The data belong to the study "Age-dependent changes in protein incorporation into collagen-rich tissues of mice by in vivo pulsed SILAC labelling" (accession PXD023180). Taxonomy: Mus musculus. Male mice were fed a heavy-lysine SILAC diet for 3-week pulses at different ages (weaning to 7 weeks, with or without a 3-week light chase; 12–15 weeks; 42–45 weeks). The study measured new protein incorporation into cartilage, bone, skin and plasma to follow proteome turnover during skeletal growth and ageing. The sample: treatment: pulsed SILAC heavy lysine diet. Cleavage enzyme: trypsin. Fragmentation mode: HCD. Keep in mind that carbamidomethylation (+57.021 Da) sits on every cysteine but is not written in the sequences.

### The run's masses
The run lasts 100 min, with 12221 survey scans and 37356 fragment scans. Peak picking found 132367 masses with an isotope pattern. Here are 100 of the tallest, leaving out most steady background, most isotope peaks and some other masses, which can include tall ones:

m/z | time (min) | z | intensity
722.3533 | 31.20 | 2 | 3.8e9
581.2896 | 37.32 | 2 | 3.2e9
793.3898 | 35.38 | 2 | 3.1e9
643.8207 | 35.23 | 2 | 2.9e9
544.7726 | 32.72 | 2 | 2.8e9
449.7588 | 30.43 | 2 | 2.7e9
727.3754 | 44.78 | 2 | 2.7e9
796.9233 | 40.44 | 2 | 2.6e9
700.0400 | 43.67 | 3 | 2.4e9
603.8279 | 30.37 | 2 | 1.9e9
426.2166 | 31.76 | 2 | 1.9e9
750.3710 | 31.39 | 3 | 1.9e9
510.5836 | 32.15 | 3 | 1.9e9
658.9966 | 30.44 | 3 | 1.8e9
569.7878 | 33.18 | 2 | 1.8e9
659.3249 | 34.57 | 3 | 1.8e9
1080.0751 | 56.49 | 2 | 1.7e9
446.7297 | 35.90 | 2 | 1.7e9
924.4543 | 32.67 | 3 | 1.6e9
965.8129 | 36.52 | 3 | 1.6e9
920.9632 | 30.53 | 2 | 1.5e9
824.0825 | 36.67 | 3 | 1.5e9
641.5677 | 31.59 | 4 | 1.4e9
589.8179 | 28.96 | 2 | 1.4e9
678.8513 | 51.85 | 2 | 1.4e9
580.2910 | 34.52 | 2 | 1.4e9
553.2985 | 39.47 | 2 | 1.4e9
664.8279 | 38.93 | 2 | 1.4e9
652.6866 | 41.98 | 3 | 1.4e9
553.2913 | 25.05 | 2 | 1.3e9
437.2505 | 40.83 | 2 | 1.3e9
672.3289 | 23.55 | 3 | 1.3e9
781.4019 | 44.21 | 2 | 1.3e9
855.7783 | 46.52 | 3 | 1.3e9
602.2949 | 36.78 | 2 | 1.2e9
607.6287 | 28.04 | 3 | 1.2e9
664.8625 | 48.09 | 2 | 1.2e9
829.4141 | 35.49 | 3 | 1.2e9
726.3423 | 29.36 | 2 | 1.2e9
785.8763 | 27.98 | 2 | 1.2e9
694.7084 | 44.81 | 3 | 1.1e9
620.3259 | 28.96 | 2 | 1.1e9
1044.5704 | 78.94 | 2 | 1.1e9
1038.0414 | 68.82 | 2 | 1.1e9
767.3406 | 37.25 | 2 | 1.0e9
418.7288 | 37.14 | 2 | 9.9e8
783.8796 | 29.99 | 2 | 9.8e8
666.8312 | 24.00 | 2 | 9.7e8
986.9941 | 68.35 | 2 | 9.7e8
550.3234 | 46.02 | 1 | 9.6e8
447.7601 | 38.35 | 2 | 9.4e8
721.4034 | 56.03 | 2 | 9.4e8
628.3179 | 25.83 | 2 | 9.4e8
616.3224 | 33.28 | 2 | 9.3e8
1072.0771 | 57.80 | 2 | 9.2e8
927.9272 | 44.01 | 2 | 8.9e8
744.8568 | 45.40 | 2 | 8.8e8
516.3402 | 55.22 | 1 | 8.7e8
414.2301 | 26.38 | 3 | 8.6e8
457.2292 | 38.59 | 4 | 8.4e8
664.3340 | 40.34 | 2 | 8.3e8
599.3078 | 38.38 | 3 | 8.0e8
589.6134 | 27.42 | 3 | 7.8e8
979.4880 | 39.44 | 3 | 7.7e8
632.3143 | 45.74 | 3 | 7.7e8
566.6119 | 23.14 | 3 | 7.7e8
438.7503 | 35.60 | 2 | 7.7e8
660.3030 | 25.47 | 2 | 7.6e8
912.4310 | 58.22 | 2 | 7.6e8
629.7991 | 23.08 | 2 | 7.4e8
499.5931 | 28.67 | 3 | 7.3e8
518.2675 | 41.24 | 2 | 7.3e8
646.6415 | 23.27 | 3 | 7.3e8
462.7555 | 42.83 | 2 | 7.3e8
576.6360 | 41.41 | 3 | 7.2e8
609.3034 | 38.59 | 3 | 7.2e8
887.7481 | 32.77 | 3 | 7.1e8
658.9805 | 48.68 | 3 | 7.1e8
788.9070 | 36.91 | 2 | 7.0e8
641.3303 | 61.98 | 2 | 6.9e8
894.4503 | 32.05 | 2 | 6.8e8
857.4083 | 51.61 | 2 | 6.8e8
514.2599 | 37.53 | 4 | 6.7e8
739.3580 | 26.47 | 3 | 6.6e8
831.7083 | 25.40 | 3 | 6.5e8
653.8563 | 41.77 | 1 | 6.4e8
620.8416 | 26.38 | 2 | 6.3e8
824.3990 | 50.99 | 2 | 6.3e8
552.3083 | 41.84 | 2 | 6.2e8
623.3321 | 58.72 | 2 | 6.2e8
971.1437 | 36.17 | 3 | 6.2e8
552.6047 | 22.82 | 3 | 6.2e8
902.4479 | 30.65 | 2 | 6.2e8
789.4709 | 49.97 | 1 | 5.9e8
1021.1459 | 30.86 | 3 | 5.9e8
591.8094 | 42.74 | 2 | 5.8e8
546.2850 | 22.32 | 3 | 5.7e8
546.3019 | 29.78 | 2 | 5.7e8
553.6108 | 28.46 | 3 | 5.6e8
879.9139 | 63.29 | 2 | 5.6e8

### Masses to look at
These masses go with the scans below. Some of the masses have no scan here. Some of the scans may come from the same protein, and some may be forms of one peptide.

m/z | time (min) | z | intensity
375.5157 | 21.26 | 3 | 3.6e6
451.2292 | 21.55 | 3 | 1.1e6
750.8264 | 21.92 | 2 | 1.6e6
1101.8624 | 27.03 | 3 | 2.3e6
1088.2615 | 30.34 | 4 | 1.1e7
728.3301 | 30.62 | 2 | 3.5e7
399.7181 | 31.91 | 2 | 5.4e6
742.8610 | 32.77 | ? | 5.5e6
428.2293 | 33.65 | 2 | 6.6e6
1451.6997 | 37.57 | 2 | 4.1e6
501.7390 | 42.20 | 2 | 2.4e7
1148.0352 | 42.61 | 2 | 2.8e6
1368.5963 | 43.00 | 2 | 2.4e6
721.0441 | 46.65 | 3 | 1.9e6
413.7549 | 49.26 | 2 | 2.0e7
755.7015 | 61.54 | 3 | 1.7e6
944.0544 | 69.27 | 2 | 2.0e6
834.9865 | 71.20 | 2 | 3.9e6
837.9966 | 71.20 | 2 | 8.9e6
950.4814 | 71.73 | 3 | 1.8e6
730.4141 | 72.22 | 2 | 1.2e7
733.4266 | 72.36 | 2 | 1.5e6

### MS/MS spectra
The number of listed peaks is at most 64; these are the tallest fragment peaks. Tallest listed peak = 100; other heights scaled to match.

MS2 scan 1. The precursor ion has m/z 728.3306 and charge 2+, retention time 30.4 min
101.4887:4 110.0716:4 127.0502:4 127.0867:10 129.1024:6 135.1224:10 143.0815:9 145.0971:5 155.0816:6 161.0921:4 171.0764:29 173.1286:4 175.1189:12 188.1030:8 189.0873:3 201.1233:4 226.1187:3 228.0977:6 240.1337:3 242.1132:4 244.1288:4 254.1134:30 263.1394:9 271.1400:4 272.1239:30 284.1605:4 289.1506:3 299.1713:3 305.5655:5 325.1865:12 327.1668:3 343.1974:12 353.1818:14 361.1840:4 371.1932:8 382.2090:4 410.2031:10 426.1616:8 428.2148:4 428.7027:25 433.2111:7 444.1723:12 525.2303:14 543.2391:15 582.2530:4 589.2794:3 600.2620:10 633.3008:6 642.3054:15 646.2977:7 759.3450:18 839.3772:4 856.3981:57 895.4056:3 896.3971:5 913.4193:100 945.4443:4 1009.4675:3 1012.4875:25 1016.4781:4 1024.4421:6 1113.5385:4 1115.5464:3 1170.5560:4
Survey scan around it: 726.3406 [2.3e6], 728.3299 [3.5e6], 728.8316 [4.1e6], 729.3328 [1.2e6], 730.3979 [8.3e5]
Likeliest peptide: GDP[+15.9949]GTVGPP[+15.9949]GPMGER - likely, 75%
Labelled peaks:
ion	m/z
y1	175.12
y3	361.18
y5	589.28
y6	646.30
y7	759.35
y8	856.40
y8 2+	428.70
y9	913.42
y10	1012.49
y11	1113.54
y12	1170.56
y13 2+	642.31
b5	444.17
b6	543.24
b7	600.26
y8-NH3	839.38
y9-H2O	895.41
y9-NH3	896.40
y13-H2O 2+	633.30
b5-H2O	426.16
b6-H2O	525.23
b7-H2O	582.25
GP-CO internal	127.09
P[+15.9949]G-CO internal	143.08
GP internal	155.08
P[+15.9949]G internal	171.08
TV-CO internal	173.13
TV internal	201.12
P[+15.9949]GT-H2O internal	254.11
P[+15.9949]GT internal	272.12
P[+15.9949]GTV internal	371.19
P[+15.9949]GTVG internal	428.21

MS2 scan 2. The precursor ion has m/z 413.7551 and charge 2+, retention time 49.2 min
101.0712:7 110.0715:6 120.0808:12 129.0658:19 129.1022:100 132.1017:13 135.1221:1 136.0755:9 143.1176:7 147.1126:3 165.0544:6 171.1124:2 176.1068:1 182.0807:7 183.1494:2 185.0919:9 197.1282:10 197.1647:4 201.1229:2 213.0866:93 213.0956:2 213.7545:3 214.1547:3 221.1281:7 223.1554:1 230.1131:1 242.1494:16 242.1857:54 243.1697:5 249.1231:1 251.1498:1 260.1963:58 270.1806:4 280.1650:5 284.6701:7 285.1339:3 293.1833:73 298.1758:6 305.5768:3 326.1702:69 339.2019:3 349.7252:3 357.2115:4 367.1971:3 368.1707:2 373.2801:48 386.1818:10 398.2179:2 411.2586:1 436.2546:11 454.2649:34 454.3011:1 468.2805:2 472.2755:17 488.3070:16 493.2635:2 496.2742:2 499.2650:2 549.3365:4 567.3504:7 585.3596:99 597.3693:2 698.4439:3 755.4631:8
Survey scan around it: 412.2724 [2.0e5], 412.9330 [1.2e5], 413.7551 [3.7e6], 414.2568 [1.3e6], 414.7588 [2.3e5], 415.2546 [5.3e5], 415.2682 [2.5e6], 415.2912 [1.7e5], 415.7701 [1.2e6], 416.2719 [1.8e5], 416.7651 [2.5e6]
Likeliest peptide: QLPDILK - near certain, 99%
Labelled peaks:
ion	m/z
y1	147.11
y2	260.20
y3	373.28
y4	488.31
y5	585.36
y5 2+	293.18
y6	698.44
y6 2+	349.73
b2	242.15
b3	339.20
y1-H2O	129.10
y2-H2O	242.19
y2-NH3	243.17
y5-H2O	567.35
y5-NH3 2+	284.67
a1	101.07
a2	214.15
LPD internal	326.17

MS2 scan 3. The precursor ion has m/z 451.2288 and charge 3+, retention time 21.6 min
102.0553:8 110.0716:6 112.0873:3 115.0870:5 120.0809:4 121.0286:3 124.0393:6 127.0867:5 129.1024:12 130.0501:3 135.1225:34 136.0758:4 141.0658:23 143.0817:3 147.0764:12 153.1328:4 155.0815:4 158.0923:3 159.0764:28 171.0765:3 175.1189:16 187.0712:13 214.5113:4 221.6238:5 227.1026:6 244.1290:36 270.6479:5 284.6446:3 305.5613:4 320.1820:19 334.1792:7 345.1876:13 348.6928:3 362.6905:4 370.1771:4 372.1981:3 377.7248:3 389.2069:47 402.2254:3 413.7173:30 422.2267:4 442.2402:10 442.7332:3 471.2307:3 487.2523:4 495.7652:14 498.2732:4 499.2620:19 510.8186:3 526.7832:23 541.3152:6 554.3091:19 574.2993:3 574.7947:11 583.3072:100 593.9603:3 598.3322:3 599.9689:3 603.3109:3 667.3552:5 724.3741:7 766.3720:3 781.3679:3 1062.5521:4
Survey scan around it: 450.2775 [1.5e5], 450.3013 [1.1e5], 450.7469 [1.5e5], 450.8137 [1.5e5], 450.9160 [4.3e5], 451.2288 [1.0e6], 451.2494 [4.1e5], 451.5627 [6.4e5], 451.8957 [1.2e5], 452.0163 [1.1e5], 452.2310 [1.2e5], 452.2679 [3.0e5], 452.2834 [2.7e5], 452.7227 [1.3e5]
Likeliest peptide: GEP[+15.9949]GSRGPVGPP[+15.9949]GR - likely, 75%
Labelled peaks:
ion	m/z
y1	175.12
y3	345.19
y4	442.24
y4 2+	221.62
y5	499.26
y6	598.33
y10 2+	498.27
y11 2+	526.78
y12 2+	583.31
y12 3+	389.21
b2	187.07
y1-NH3	158.09
y12-H2O 2+	574.30
y12-NH3 2+	574.79
a2	159.08
P[+15.9949]GSRG internal	471.23
imm E	102.06
imm R-NH3	112.09

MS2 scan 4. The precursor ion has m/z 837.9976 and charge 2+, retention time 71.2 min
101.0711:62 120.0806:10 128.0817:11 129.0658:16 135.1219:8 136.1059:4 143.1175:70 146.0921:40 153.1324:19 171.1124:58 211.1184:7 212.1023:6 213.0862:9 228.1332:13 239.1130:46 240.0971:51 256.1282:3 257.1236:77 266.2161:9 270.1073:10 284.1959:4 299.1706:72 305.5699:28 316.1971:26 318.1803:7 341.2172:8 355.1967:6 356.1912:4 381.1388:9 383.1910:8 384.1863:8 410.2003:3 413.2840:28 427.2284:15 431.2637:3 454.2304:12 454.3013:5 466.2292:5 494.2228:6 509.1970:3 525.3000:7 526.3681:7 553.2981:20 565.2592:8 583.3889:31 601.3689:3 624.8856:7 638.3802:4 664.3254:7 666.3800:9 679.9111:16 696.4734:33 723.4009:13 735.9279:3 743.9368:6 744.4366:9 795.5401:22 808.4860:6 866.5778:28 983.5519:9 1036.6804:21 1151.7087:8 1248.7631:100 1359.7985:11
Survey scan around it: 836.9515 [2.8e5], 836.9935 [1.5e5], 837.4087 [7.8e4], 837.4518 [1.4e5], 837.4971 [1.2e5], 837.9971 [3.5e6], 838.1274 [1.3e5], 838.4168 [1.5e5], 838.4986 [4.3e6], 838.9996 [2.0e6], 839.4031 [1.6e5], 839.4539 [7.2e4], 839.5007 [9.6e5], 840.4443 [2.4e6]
Likeliest peptide: AVQQPDGLAVLGIFLK[+6.0201] - near certain, 99%
Labelled peaks:
ion	m/z
y1	153.13
y2	266.22
y3	413.28
y4	526.37
y5	583.39
y6	696.47
y7	795.54
y8	866.58
y10	1036.68
y11	1151.71
y12	1248.76
y12 2+	624.89
b2	171.11
b3	299.17
b4	427.23
y1-H2O	135.12
y1-NH3	136.11
y13-NH3	1359.80
y13-H2O 2+	679.91
y14-H2O 2+	743.94
y14-NH3 2+	744.44
b4-NH3	410.20
a2	143.12
PD internal	213.09
VQ internal	228.13
QQ internal	257.12
PDG internal	270.11
LAV internal	284.20
GIF internal	318.18
GLAV internal	341.22
VQQ internal	356.19
PDGL internal	383.19
LGIF internal	431.26
PDGLA internal	454.23
PDGLAV internal	553.30
imm Q	101.07
imm F	120.08

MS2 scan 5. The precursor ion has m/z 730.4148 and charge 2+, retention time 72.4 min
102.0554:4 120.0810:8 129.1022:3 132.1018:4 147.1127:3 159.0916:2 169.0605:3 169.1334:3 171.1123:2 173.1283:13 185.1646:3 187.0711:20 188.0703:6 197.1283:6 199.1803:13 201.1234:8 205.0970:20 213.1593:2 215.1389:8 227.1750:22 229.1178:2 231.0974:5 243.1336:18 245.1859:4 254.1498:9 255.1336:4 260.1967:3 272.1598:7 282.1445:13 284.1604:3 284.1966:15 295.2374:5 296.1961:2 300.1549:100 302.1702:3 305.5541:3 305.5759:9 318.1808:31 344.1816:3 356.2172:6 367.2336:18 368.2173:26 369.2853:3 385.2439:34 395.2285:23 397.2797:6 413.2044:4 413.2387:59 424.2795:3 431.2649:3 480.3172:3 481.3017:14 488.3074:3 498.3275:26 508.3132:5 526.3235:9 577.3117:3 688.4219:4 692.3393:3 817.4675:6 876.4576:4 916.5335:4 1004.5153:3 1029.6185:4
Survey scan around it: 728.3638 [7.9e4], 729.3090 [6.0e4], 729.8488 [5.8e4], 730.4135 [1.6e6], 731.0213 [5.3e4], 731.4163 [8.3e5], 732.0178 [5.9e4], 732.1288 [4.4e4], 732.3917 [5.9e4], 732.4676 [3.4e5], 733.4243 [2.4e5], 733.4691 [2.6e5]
Likeliest peptide: SLTELVESIVEIK - very likely, 90%
Labelled peaks:
ion	m/z
y1	147.11
y2	260.20
y4	488.31
y6	688.42
y7	817.47
y8	916.53
y9	1029.62
b2	201.12
b3	302.17
y1-H2O	129.10
b3-H2O	284.16
b4-H2O	413.20
a2	173.13
imm E	102.06

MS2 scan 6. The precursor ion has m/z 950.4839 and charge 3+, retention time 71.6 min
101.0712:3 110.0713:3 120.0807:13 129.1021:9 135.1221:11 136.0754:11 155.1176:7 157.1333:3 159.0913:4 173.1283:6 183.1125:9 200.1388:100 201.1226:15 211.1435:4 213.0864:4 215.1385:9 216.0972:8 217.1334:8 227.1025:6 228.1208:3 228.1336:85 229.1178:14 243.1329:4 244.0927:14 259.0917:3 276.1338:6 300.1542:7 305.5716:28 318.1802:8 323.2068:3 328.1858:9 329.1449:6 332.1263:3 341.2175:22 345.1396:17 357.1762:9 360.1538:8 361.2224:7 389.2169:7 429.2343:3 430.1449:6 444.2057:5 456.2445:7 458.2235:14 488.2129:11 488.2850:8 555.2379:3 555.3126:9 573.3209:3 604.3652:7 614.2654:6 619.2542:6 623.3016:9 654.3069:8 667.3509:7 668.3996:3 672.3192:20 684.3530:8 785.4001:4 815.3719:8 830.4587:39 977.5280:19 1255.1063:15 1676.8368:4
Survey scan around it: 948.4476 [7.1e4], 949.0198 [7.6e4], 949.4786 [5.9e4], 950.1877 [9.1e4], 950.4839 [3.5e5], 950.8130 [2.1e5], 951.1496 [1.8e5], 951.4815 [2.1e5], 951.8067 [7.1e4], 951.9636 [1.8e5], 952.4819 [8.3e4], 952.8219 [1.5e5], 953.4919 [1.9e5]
Likeliest peptide: NIIPFDQMTIDDLNEIFPETKLDK - very likely, 90%
Labelled peaks:
ion	m/z
y5	604.37
y7	830.46
y8	977.53
y11 2+	667.35
y14	1676.84
y21 2+	1255.11
b2	228.13
b3	341.22
y1-H2O	129.10
b3-H2O	323.21
a2	200.14
ID-CO internal	201.12
IP internal	211.14
TI internal	215.14
DQ-CO internal	216.10
PE internal	227.10
ID internal	229.12
EI internal	243.13
DQ internal	244.09
LNE internal	357.18
PFD internal	360.15
PETK internal	456.24
PFDQ internal	488.21
PFDQM internal	619.25
PETKLD internal	684.35
imm Q	101.07
imm F	120.08

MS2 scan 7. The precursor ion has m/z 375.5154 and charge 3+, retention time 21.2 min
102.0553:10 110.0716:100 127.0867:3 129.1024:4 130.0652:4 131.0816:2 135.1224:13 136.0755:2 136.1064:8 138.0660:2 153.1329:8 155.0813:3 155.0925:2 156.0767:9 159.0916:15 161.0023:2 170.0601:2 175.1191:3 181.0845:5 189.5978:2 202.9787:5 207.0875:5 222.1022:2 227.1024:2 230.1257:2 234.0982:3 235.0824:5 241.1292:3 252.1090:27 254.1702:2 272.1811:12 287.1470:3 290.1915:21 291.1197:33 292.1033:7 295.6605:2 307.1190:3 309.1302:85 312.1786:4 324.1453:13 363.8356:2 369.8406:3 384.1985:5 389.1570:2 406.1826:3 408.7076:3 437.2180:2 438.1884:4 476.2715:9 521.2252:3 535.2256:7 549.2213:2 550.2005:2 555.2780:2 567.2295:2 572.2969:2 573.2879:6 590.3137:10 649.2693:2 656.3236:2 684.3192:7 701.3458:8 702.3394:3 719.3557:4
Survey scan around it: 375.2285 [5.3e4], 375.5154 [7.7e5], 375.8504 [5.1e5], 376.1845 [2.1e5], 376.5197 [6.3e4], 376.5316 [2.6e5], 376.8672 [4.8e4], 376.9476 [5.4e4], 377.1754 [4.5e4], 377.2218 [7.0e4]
Likeliest peptide: HNGPENWHK[+6.0201] - near certain, 99%
Labelled peaks:
ion	m/z
y1	153.13
y2	290.19
y3	476.27
y4	590.31
y4 2+	295.66
y5	719.36
y6 2+	408.71
y7 2+	437.22
b2	252.11
b3	309.13
b4	406.18
b5	535.23
b6	649.27
y1-H2O	135.12
y1-NH3	136.11
y2-H2O	272.18
y3-NH3 2+	230.13
y4-NH3	573.29
y4-NH3 2+	287.15
y5-H2O	701.35
b2-H2O	234.10
b2-NH3	235.08
b3-H2O	291.12
b3-NH3	292.10
b4-NH3	389.16
prec-NH3 3+	369.84
GP-CO internal	127.09
GP internal	155.08
PE internal	227.10
WH internal	324.15
NWH internal	438.19
ENWH internal	567.23
imm E	102.06
imm H	110.07
imm W	159.09

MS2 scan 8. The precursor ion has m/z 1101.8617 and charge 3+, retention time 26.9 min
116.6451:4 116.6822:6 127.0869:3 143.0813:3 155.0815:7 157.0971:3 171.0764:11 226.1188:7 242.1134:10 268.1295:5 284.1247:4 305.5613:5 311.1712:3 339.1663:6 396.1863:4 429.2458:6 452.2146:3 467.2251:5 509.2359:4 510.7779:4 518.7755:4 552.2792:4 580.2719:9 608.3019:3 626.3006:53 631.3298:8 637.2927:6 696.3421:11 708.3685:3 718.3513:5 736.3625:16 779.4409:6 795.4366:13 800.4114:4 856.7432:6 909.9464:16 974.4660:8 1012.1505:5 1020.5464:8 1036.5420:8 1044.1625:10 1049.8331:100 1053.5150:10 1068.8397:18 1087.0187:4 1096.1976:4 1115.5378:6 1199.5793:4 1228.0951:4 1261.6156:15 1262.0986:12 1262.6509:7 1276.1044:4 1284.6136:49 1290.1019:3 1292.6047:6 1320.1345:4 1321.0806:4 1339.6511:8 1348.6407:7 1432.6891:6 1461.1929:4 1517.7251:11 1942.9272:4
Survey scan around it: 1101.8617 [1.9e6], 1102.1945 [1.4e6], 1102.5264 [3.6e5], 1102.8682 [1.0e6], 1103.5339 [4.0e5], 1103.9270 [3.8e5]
Likeliest peptide: VGP[+15.9949]P[+15.9949]GPAGAP[+15.9949]GPAGPAGEP[+15.9949]GKEGPP[+15.9949]GLRGDP[+15.9949]GSHGR - long shot, 35%
Labelled peaks:
ion	m/z
y6	626.30
y14 2+	696.34
y18 2+	909.95
y19 2+	974.47
y22 2+	1087.02
y23 2+	1115.54
y25 2+	1199.58
y26 2+	1228.10
y27 2+	1284.61
y28 2+	1320.13
y29 2+	1348.64
y31 2+	1432.69
y32 2+	1461.19
y33 2+	1517.73
y33 3+	1012.15
y34 3+	1049.83
y35 3+	1068.84
b2	157.10
b7	608.30
b9	736.36
b30 2+	1339.65
y27-NH3 2+	1276.10
b9-H2O	718.35
a9	708.37
prec-NH3 3+	1096.20
GPA internal	226.12
GAP[+15.9949] internal	242.11
P[+15.9949]GP internal	268.13
GP[+15.9949]P[+15.9949] internal	284.12
P[+15.9949]GPA internal	339.17
P[+15.9949]GPAG internal	396.19
P[+15.9949]P[+15.9949]GPA internal	452.21
P[+15.9949]GPAGA internal	467.23
P[+15.9949]P[+15.9949]GPAG internal	509.24

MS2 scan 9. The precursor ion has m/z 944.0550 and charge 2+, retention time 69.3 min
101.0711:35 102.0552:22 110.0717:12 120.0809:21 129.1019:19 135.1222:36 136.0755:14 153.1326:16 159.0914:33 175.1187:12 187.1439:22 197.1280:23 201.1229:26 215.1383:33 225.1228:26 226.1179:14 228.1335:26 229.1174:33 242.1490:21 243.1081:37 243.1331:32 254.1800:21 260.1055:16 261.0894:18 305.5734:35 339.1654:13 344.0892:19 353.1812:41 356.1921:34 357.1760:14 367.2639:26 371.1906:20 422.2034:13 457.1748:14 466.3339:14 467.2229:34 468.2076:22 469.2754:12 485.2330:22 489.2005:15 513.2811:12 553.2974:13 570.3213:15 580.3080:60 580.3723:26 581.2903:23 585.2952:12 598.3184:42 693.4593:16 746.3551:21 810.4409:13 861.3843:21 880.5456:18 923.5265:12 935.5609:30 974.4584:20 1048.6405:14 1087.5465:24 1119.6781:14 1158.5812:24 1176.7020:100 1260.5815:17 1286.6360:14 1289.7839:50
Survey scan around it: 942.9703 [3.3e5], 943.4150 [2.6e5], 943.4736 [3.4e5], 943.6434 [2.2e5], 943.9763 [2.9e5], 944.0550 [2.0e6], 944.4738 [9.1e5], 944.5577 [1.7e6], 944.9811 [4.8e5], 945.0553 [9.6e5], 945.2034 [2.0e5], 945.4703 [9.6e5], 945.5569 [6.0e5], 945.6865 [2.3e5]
Likeliest peptide: ELQNLIGAINQLNVLTK[+6.0201] - near certain, 99%
Labelled peaks:
ion	m/z
y1	153.13
y2	254.18
y3	367.26
y4	466.33
y5	580.37
y6	693.46
y8	935.56
y9	1048.64
y10	1119.68
y11	1176.70
y12	1289.78
b2	243.13
b3	371.19
b4	485.23
b5	598.32
y1-H2O	135.12
b2-H2O	225.12
b3-H2O	353.18
b4-H2O	467.22
b4-NH3	468.21
b5-H2O	580.31
b5-NH3	581.29
a1	102.06
a2	215.14
a5	570.32
NL internal	228.13
LQ internal	242.15
QN internal	243.11
LQN internal	356.19
LQNL internal	469.28
imm Q	101.07

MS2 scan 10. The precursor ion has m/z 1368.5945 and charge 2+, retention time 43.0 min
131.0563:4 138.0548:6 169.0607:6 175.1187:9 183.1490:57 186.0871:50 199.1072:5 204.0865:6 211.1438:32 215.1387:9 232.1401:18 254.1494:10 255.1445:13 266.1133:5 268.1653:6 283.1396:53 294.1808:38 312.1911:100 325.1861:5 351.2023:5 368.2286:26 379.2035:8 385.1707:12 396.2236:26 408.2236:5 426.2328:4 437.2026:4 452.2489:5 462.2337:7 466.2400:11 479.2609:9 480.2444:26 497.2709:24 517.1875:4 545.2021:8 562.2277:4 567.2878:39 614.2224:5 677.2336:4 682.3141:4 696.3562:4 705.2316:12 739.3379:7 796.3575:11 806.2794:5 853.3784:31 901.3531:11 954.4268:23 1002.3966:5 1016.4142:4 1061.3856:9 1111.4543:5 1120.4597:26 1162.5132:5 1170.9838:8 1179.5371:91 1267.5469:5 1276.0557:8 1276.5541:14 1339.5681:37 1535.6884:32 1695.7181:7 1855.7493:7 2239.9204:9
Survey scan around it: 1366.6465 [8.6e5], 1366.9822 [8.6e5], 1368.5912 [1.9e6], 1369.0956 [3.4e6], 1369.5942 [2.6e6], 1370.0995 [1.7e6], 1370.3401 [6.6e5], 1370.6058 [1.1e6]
Likeliest peptide: ANPITPTGECCPVCPQTGGGDTSFGR - near certain, 99%
Labelled peaks:
ion	m/z
y1	175.12
y2	232.14
y4	466.24
y5	567.29
y6	682.31
y7	739.34
y8	796.36
y9	853.38
y10	954.43
y12	1179.54
y13	1339.57
y15	1535.69
y16	1695.72
y17	1855.75
y21	2239.92
y21 2+	1120.46
y22 2+	1170.98
y24 2+	1276.06
b2	186.09
b3	283.14
b4	396.22
b5	497.27
y12-NH3	1162.51
y21-H2O 2+	1111.45
y24-NH3 2+	1267.55
b2-NH3	169.06
b3-NH3	266.11
b5-H2O	479.26
b5-NH3	480.24
a3	255.14
a4	368.23
PI-CO internal	183.15
TP internal	199.11
PI internal	211.14
IT internal	215.14
PIT-H2O internal	294.18
PIT internal	312.19
NPI internal	325.19
PTGE internal	385.17
NPIT internal	426.23
CCPV internal	517.19
PTGEC internal	545.20
PTGECC internal	705.23
y24 2+ 13C	1276.55

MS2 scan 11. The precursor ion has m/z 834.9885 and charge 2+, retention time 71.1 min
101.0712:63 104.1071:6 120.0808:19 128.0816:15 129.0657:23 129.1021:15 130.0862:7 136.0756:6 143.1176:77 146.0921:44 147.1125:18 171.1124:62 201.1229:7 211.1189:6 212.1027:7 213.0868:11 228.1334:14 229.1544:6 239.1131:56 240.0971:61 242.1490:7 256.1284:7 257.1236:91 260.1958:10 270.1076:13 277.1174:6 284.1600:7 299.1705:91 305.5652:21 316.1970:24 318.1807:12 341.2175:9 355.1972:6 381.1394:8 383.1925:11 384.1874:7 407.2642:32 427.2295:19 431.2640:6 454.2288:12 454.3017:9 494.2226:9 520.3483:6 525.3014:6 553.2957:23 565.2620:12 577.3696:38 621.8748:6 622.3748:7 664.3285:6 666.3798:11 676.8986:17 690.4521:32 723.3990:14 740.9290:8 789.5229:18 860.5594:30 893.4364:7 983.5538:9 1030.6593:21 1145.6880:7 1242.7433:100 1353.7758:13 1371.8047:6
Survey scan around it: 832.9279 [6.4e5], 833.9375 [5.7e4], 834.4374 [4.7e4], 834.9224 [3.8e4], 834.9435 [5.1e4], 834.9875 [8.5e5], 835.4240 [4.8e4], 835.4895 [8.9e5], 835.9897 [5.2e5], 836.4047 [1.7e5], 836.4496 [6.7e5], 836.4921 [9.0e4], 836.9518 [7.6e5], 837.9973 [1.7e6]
Against scan 4, the neutral mass is about 6.02 Da lighter. Shared peaks include that scan's b2, b3 and b4. Moved by the same mass: scan 4's y1 to 147.11, y2 to 260.20, y3 to 407.26, y4 to 520.35, y5 to 577.37.
Likeliest peptide: AVQQPDGLAVLGIFLK - near certain, 99%
Labelled peaks:
ion	m/z
y1	147.11
y2	260.20
y3	407.26
y4	520.35
y5	577.37
y6	690.45
y7	789.52
y8	860.56
y10	1030.66
y11	1145.69
y12	1242.74
y12 2+	621.87
b2	171.11
b3	299.17
b4	427.23
y1-H2O	129.10
y1-NH3	130.09
y13-NH3	1353.78
y13-H2O 2+	676.90
y14-H2O 2+	740.93
a2	143.12
PD internal	213.09
VQ internal	228.13
GLA internal	242.15
QQ internal	257.12
PDG internal	270.11
GIF internal	318.18
GLAV internal	341.22
PDGL internal	383.19
LGIF internal	431.26
PDGLA internal	454.23
PDGLAV internal	553.30
imm Q	101.07
imm F	120.08
y12 2+ 13C	622.37

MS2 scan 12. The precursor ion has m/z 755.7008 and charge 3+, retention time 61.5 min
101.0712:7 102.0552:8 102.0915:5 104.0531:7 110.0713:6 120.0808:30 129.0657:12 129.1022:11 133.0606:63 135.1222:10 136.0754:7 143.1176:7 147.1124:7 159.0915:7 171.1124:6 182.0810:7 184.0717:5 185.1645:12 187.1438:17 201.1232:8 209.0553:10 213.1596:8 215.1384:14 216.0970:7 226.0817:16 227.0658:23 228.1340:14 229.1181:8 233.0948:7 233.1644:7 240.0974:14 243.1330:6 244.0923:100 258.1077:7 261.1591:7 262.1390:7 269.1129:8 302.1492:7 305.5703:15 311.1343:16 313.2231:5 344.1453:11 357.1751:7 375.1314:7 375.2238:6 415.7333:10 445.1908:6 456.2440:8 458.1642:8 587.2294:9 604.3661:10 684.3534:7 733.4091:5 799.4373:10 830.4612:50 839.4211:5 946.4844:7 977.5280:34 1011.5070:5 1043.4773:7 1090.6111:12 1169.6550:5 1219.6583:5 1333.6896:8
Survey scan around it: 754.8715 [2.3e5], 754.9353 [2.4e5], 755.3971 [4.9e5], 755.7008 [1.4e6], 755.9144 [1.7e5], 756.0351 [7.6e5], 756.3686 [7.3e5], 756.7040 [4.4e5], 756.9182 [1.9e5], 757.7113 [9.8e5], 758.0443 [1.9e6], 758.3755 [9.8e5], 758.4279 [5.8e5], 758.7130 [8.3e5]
Compared with scan 6, this peptide measures about 584.35 Da lighter. Shared peaks include that scan's y5, y7 and y8.
Likeliest peptide: DQMTIDDLNEIFPETKLDK - near certain, 99%
Labelled peaks:
ion	m/z
y1	147.11
y2	262.14
y3	375.22
y5	604.37
y6	733.41
y7	830.46
y7 2+	415.73
y8	977.53
y9	1090.61
y10	1219.66
y11	1333.69
y17 2+	1011.51
b2	244.09
b3	375.13
y1-H2O	129.10
b2-H2O	226.08
b2-NH3	227.07
a2	216.10
TI-CO internal	187.14
ID-CO internal	201.12
TI internal	215.14
LN internal	228.13
ID internal	229.12
MT internal	233.09
IF-CO internal	233.16
EI internal	243.13
IF internal	261.16
IDD internal	344.15
LNE internal	357.18
TIDD internal	445.19
PETK internal	456.24
PETKLD internal	684.35
imm Q	101.07
imm E	102.06
imm M	104.05
imm F	120.08

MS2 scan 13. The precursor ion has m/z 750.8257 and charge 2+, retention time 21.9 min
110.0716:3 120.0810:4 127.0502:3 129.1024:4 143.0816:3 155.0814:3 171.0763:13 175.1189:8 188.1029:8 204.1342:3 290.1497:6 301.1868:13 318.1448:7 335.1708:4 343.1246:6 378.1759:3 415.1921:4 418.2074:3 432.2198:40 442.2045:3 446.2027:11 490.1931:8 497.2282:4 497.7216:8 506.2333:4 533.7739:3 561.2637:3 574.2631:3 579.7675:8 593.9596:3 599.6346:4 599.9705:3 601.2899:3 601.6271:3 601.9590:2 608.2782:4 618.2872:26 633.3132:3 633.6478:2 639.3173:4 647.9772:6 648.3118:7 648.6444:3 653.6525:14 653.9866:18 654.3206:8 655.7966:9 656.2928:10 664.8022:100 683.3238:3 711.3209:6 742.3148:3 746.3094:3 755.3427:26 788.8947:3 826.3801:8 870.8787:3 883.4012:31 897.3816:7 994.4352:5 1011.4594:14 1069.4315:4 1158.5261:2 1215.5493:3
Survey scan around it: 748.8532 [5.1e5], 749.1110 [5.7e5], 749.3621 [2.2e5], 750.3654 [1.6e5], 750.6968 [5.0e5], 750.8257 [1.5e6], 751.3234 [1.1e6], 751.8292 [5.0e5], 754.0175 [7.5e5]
Likeliest peptide: GDP[+15.9949]GFQGAHGEP[+15.9949]GSR - likely, 75%
Labelled peaks:
ion	m/z
y1	175.12
y4	432.22
y5	561.26
y6	618.29
y7	755.34
y7 2+	378.18
y8	826.38
y9	883.40
y9 2+	442.20
y10	1011.46
y10 2+	506.23
y11	1158.53
y11 2+	579.77
y12	1215.55
y12 2+	608.28
y13 2+	664.80
b4	343.12
b5	490.19
b8	746.31
b11	1069.43
y4-NH3	415.19
y10-NH3	994.44
y10-H2O 2+	497.23
y10-NH3 2+	497.72
y13-H2O 2+	655.80
y13-NH3 2+	656.29
prec-NH3 2+	742.31
P[+15.9949]G-CO internal	143.08
P[+15.9949]G internal	171.08
P[+15.9949]GF internal	318.14
P[+15.9949]GFQ internal	446.20
P[+15.9949]GFQGA internal	574.26
imm H	110.07
imm F	120.08

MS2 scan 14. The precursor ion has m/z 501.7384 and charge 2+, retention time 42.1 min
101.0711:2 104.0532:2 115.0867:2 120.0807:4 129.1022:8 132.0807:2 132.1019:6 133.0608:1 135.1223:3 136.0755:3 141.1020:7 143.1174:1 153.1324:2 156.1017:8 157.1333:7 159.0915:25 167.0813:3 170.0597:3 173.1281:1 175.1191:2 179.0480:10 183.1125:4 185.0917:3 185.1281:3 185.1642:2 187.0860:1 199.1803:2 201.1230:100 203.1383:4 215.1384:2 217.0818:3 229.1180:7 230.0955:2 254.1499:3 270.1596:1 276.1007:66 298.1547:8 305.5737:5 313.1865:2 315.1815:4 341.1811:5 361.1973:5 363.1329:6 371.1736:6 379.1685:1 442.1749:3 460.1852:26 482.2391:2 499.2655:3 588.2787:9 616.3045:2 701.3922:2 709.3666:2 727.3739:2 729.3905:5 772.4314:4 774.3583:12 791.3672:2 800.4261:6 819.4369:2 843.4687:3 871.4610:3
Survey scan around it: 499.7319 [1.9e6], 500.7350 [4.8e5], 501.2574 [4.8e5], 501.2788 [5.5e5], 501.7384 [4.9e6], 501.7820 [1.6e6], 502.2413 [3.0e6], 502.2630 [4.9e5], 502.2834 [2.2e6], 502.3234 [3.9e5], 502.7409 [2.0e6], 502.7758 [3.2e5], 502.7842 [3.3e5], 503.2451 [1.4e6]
Likeliest peptide: DIWKPSPC - near certain, 99%
Labelled peaks:
ion	m/z
y1	179.05
y2	276.10
y3	363.13
y4	460.19
y5	588.28
y6	774.36
b2	229.12
b6	727.37
y4-H2O	442.17
y6-NH3 2+	379.17
b6-H2O	709.37
a2	201.12
PS-H2O internal	167.08
PS internal	185.09
KPS internal	313.19
WK internal	315.18
WKPS internal	499.27
imm W	159.09

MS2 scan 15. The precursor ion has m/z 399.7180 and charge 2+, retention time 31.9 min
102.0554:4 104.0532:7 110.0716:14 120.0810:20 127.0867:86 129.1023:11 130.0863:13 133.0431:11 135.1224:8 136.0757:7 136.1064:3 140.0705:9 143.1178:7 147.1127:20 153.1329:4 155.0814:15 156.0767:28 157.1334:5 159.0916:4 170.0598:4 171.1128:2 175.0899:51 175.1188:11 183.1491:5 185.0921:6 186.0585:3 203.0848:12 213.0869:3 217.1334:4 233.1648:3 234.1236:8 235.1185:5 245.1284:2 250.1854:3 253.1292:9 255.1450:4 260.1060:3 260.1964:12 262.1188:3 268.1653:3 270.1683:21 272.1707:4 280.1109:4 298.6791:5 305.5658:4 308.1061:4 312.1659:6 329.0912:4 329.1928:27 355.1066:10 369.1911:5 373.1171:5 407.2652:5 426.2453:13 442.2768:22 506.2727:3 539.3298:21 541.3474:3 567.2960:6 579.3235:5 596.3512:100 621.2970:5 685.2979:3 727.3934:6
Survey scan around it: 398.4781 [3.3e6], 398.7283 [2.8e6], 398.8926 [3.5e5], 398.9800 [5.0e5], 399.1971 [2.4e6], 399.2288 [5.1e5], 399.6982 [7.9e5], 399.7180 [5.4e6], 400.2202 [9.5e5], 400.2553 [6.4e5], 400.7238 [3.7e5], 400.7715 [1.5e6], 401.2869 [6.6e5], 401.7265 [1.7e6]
Likeliest peptide: AMGPLGPR - near certain, 99%
Labelled peaks:
ion	m/z
y1	175.12
y2	272.17
y3	329.19
y4	442.28
y5	539.33
y5 2+	270.17
y6	596.35
y6 2+	298.68
y7	727.39
b2	203.08
b3	260.11
y2-NH3	255.15
y3-NH3	312.17
y6-NH3	579.32
a2	175.09
GP-CO internal	127.09
LG-CO internal	143.12
GP internal	155.08
LG internal	171.11
GPL internal	268.17
imm M	104.05

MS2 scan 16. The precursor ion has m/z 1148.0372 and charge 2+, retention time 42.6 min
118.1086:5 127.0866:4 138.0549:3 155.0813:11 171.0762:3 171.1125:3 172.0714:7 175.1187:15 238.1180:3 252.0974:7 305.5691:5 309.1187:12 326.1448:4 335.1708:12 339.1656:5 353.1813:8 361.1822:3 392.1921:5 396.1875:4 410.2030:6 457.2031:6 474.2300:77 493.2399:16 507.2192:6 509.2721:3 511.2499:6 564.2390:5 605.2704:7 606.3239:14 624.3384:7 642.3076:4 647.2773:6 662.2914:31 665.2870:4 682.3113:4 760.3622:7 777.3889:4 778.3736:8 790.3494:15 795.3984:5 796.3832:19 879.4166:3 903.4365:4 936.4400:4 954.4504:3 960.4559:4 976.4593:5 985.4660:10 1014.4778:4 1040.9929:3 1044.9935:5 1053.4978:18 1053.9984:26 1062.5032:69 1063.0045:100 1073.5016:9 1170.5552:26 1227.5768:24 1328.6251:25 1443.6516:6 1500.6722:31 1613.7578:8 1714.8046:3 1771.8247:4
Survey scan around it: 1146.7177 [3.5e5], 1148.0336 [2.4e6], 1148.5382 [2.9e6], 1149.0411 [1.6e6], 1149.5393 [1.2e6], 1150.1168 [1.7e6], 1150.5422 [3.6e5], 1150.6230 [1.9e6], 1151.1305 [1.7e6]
Likeliest peptide: GNPGPTGTIGDTGPP[+15.9949]GLQGMP[+15.9949]GER - very likely, 90%
Labelled peaks:
ion	m/z
y1	175.12
y3	361.18
y4	474.23
y5	605.27
y6	662.29
y7	790.35
y8	903.44
y9	960.46
y10	1073.50
y11	1170.56
y12	1227.58
y13	1328.63
y14	1443.65
y15	1500.67
y16	1613.76
y17	1714.80
y18	1771.82
y20 2+	985.47
y22 2+	1062.50
b2	172.07
b4	326.14
b8	682.31
b9	795.40
y4-NH3	457.20
y20-H2O 2+	976.46
y22-H2O 2+	1053.50
y22-NH3 2+	1054.00
b3-NH3	252.10
b4-NH3	309.12
b6-NH3	507.22
b7-NH3	564.24
b8-NH3	665.29
b9-H2O	777.39
b9-NH3	778.37
PG-CO internal	127.09
PG internal	155.08
P[+15.9949]G internal	171.08
IG internal	171.11
PGPT internal	353.18
PGPTG internal	410.20
PP[+15.9949]GLQ internal	509.27
PGPTGT internal	511.25
y22 2+ 13C	1063.00

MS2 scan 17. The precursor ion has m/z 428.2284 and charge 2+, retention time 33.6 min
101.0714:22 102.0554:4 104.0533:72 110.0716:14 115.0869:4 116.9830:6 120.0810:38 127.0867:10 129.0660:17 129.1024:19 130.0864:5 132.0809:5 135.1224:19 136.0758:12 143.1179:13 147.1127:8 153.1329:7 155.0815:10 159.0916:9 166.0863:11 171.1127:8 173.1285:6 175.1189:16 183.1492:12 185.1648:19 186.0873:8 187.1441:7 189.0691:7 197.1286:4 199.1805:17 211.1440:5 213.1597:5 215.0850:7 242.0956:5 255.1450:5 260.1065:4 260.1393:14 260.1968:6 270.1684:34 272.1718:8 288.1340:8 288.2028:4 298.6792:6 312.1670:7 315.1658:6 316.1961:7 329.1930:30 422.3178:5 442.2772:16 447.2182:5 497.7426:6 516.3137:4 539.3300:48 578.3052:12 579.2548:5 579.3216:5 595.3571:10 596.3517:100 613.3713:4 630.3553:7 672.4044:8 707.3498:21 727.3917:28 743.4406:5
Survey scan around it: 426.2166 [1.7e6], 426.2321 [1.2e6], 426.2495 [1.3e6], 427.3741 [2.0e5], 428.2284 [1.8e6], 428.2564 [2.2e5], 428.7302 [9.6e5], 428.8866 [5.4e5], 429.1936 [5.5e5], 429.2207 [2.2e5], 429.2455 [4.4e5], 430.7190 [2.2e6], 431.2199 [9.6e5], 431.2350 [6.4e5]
Against scan 15, this peptide measures about 57.02 Da heavier. Recurring here: scan 15's y2, y3, y4, y5, y5 2+, y6, y6 2+ and y7. Moved by the same mass: that scan's b2 to 260.11 (b3 here).
Likeliest peptide: GAMGPLGPR - near certain, 99%
Labelled peaks:
ion	m/z
y1	175.12
y2	272.17
y3	329.19
y4	442.28
y5	539.33
y5 2+	270.17
y6	596.35
y6 2+	298.68
y7	727.39
b2	129.07
b3	260.11
y2-NH3	255.15
y3-NH3	312.17
y6-NH3	579.32
b3-H2O	242.10
a2	101.07
GP-CO internal	127.09
LG-CO internal	143.12
GP internal	155.08
LG internal	171.11
PL-CO internal	183.15
MG internal	189.07
PL internal	211.14
imm M	104.05

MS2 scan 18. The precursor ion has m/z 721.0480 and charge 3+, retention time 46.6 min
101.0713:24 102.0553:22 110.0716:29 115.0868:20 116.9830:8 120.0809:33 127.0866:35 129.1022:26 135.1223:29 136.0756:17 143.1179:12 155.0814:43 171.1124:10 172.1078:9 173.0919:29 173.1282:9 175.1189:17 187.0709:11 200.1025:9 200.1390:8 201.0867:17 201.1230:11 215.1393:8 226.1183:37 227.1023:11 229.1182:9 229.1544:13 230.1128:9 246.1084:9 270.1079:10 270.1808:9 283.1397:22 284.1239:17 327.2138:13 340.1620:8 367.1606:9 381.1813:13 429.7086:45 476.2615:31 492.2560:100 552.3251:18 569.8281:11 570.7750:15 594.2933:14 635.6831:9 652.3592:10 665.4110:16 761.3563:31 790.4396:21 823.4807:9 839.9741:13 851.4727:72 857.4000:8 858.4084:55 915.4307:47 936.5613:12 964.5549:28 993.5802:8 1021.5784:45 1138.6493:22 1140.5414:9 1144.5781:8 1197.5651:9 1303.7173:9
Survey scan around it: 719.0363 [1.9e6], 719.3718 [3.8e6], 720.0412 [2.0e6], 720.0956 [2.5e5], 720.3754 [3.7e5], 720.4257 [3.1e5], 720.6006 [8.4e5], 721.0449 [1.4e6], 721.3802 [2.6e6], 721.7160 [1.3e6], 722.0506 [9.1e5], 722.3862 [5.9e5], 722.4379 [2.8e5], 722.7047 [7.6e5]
Likeliest peptide: RGLPGALGEIGPQGPPGDP[+15.9949]GFR - long shot, 30% / RGLPGALGEIGPQGPP[+15.9949]GDPGFR - long shot, 5%
Labelled peaks for the first candidate:
ion	m/z
y1	175.12
y4	492.26
y7	761.36
y7 2+	381.18
y8	858.41
y8 2+	429.71
y9	915.43
y11	1140.54
y11 2+	570.78
y12	1197.57
b3	327.21
b6	552.33
b7	665.41
b9	851.47
b10	964.55
b11	1021.58
b14	1303.72
b14 2+	652.36
a9	823.48
a10	936.56
a11	993.58
PG-CO internal	127.09
GL-CO internal	143.12
PG internal	155.08
GL internal	171.11
GE internal	187.07
PQ internal	226.12
PGD internal	270.11
GPQ internal	283.14
GPQG internal	340.16
PPGD internal	367.16
imm Q	101.07
imm E	102.06
imm F	120.08

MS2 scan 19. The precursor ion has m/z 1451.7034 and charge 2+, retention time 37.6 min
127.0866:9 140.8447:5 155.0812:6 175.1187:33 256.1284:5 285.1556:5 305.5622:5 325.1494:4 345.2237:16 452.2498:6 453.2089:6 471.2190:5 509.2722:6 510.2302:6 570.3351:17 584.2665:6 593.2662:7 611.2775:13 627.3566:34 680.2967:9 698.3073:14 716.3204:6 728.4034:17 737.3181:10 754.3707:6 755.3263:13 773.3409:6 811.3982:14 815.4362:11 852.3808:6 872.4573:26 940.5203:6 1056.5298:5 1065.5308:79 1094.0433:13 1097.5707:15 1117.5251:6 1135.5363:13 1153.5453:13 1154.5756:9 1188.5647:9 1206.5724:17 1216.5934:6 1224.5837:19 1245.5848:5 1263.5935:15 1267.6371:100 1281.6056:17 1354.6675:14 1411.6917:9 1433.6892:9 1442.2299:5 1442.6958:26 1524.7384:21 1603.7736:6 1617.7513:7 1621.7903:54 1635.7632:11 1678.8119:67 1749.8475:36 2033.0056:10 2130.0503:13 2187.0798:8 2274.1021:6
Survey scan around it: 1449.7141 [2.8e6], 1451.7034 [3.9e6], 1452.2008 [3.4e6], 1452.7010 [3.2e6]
Likeliest peptide: GPTGSAGTSGPP[+15.9949]GLAGPP[+15.9949]GSP[+15.9949]GPQGSTGPQGIR - likely, 70%
Labelled peaks:
ion	m/z
y1	175.12
y3	345.22
y5	570.34
y6	627.36
y7	728.40
y8	815.44
y9	872.46
y11	1097.57
y13	1267.64
y14	1354.67
y15	1411.69
y16	1524.74
y17	1621.79
y17 2+	811.40
y18	1678.81
y19	1749.85
y22	2033.01
y23	2130.05
y23 2+	1065.53
y24	2187.08
y24 2+	1094.04
y25	2274.10
y27 2+	1216.59
b2	155.08
b3	256.13
b6	471.22
b9	716.32
b10	773.34
b14	1153.55
b15	1224.58
b16	1281.61
b20	1635.76
y17-H2O	1603.77
y23-H2O 2+	1056.53
b6-H2O	453.21
b7-H2O	510.23
b8-H2O	611.28
b9-H2O	698.31
b10-H2O	755.33
b11-H2O	852.38
b14-H2O	1135.54
b15-H2O	1206.57
b16-H2O	1263.59
b20-H2O	1617.75
a2	127.09
prec-H2O 2+	1442.70
GPP[+15.9949]G internal	325.15
PP[+15.9949]GLA internal	452.25
PP[+15.9949]GLAG internal	509.27

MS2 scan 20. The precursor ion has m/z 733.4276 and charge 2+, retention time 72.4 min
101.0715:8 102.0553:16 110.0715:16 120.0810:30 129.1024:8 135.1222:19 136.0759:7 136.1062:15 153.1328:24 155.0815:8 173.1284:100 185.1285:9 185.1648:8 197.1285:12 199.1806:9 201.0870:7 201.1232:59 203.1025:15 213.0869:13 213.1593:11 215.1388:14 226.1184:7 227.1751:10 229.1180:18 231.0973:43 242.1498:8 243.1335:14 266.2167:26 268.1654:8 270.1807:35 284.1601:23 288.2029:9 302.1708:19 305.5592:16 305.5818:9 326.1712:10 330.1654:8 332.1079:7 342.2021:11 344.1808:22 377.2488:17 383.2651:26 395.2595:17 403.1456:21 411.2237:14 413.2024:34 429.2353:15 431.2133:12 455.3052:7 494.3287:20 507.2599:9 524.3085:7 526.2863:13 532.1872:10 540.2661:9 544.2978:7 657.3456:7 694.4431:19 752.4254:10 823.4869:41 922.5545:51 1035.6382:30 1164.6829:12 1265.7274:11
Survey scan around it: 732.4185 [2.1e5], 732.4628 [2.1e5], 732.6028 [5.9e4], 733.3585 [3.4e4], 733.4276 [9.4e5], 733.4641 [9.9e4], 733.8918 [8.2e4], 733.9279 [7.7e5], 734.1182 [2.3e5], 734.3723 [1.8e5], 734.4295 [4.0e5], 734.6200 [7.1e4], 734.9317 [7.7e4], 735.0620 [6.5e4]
Compared with scan 5, the neutral mass is about 6.03 Da heavier. The peaks in common include scan 5's b2 and b3. Moved by the same mass: scan 5's y1 to 153.13, y2 to 266.22, y4 to 494.33, y6 to 694.44, y7 to 823.49.
Likeliest peptide: SLTELVESIVEIK[+6.0201] - near certain, 99%
Labelled peaks:
ion	m/z
y1	153.13
y2	266.22
y3	395.26
y4	494.33
y6	694.44
y7	823.49
y8	922.55
y9	1035.64
y10	1164.68
y11	1265.73
b2	201.12
b3	302.17
b4	431.21
b5	544.30
y1-H2O	135.12
y1-NH3	136.11
y3-H2O	377.25
b3-H2O	284.16
b4-H2O	413.20
b5-H2O	526.29
a2	173.13
LV-CO internal	185.16
LT-H2O internal	197.13
TE-CO internal	203.10
TE-H2O internal	213.09
LV internal	213.16
LT internal	215.14
VE internal	229.12
TE internal	231.10
EL internal	243.13
LTE-H2O internal	326.17
ESI internal	330.17
ELV internal	342.20
LTE internal	344.18
LVES internal	429.24
imm E	102.06

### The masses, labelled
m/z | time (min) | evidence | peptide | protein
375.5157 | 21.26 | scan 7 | HNGPENWHK[+6.0201] | Ca2
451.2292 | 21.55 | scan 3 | GEP[+15.9949]GSRGPVGPP[+15.9949]GR (uncertain) | Col5a2, if the peptide is right
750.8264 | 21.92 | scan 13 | GDP[+15.9949]GFQGAHGEP[+15.9949]GSR (uncertain) | Col4a2, if the peptide is right
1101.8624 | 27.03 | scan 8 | VGP[+15.9949]P[+15.9949]GPAGAP[+15.9949]GPAGPAGEP[+15.9949]GKEGPP[+15.9949]GLRGDP[+15.9949]GSHGR (only a guess) | Col5a2, if the peptide is right
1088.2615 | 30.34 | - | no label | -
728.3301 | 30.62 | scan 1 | GDP[+15.9949]GTVGPP[+15.9949]GPMGER (uncertain) | Col5a2, if the peptide is right
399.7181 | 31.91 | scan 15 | AMGPLGPR | Col5a2
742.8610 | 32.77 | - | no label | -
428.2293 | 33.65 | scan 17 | GAMGPLGPR | Col5a2
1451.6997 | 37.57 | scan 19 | GPTGSAGTSGPP[+15.9949]GLAGPP[+15.9949]GSP[+15.9949]GPQGSTGPQGIR (uncertain) | Col5a2, if the peptide is right
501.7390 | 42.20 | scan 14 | DIWKPSPC | Col5a2
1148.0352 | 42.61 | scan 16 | GNPGPTGTIGDTGPP[+15.9949]GLQGMP[+15.9949]GER | Col5a2
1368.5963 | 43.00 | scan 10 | ANPITPTGECCPVCPQTGGGDTSFGR | Col5a2
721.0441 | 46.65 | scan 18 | RGLPGALGEIGPQGPPGDP[+15.9949]GFR (only a guess) | Col4a2, if the peptide is right
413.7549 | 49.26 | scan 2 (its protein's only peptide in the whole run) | QLPDILK | Odf2 (rests on one peptide)
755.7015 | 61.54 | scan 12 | DQMTIDDLNEIFPETKLDK | Atp5pd
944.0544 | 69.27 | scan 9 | ELQNLIGAINQLNVLTK[+6.0201] | Mmrn1
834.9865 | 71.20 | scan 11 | AVQQPDGLAVLGIFLK | Ca2
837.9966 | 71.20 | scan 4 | AVQQPDGLAVLGIFLK[+6.0201] | Ca2
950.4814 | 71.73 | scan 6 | NIIPFDQMTIDDLNEIFPETKLDK | Atp5pd
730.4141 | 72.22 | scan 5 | SLTELVESIVEIK | Mmrn1
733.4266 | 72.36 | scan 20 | SLTELVESIVEIK[+6.0201] | Mmrn1

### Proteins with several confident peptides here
- Scans 4, 7 and 11: 2 peptides of Carbonic anhydrase 2 (Ca2, P00920). These scans cover residues 10-18 and 133-148 of its 260 residues.
- Scans 5, 9 and 20: 2 peptides of Multimerin-1 (Mmrn1, B2RPV6). These scans cover residues 660-676 and 944-956 of its 1210 residues.
- Scans 6 and 12: 2 peptides of ATP synthase peripheral stalk subunit d, mitochondrial (Atp5pd, Q9DCX2). These scans cover residues 124-147 of its 161 residues.
- Scans 10, 14, 15, 16 and 17: 5 peptides of Collagen alpha-2(V) chain (Col5a2, Q3U962). These scans cover residues 51-58, 82-107, 328-336 and 742-765 of its 1497 residues. Scans 1, 3, 8 and 19 may belong here too.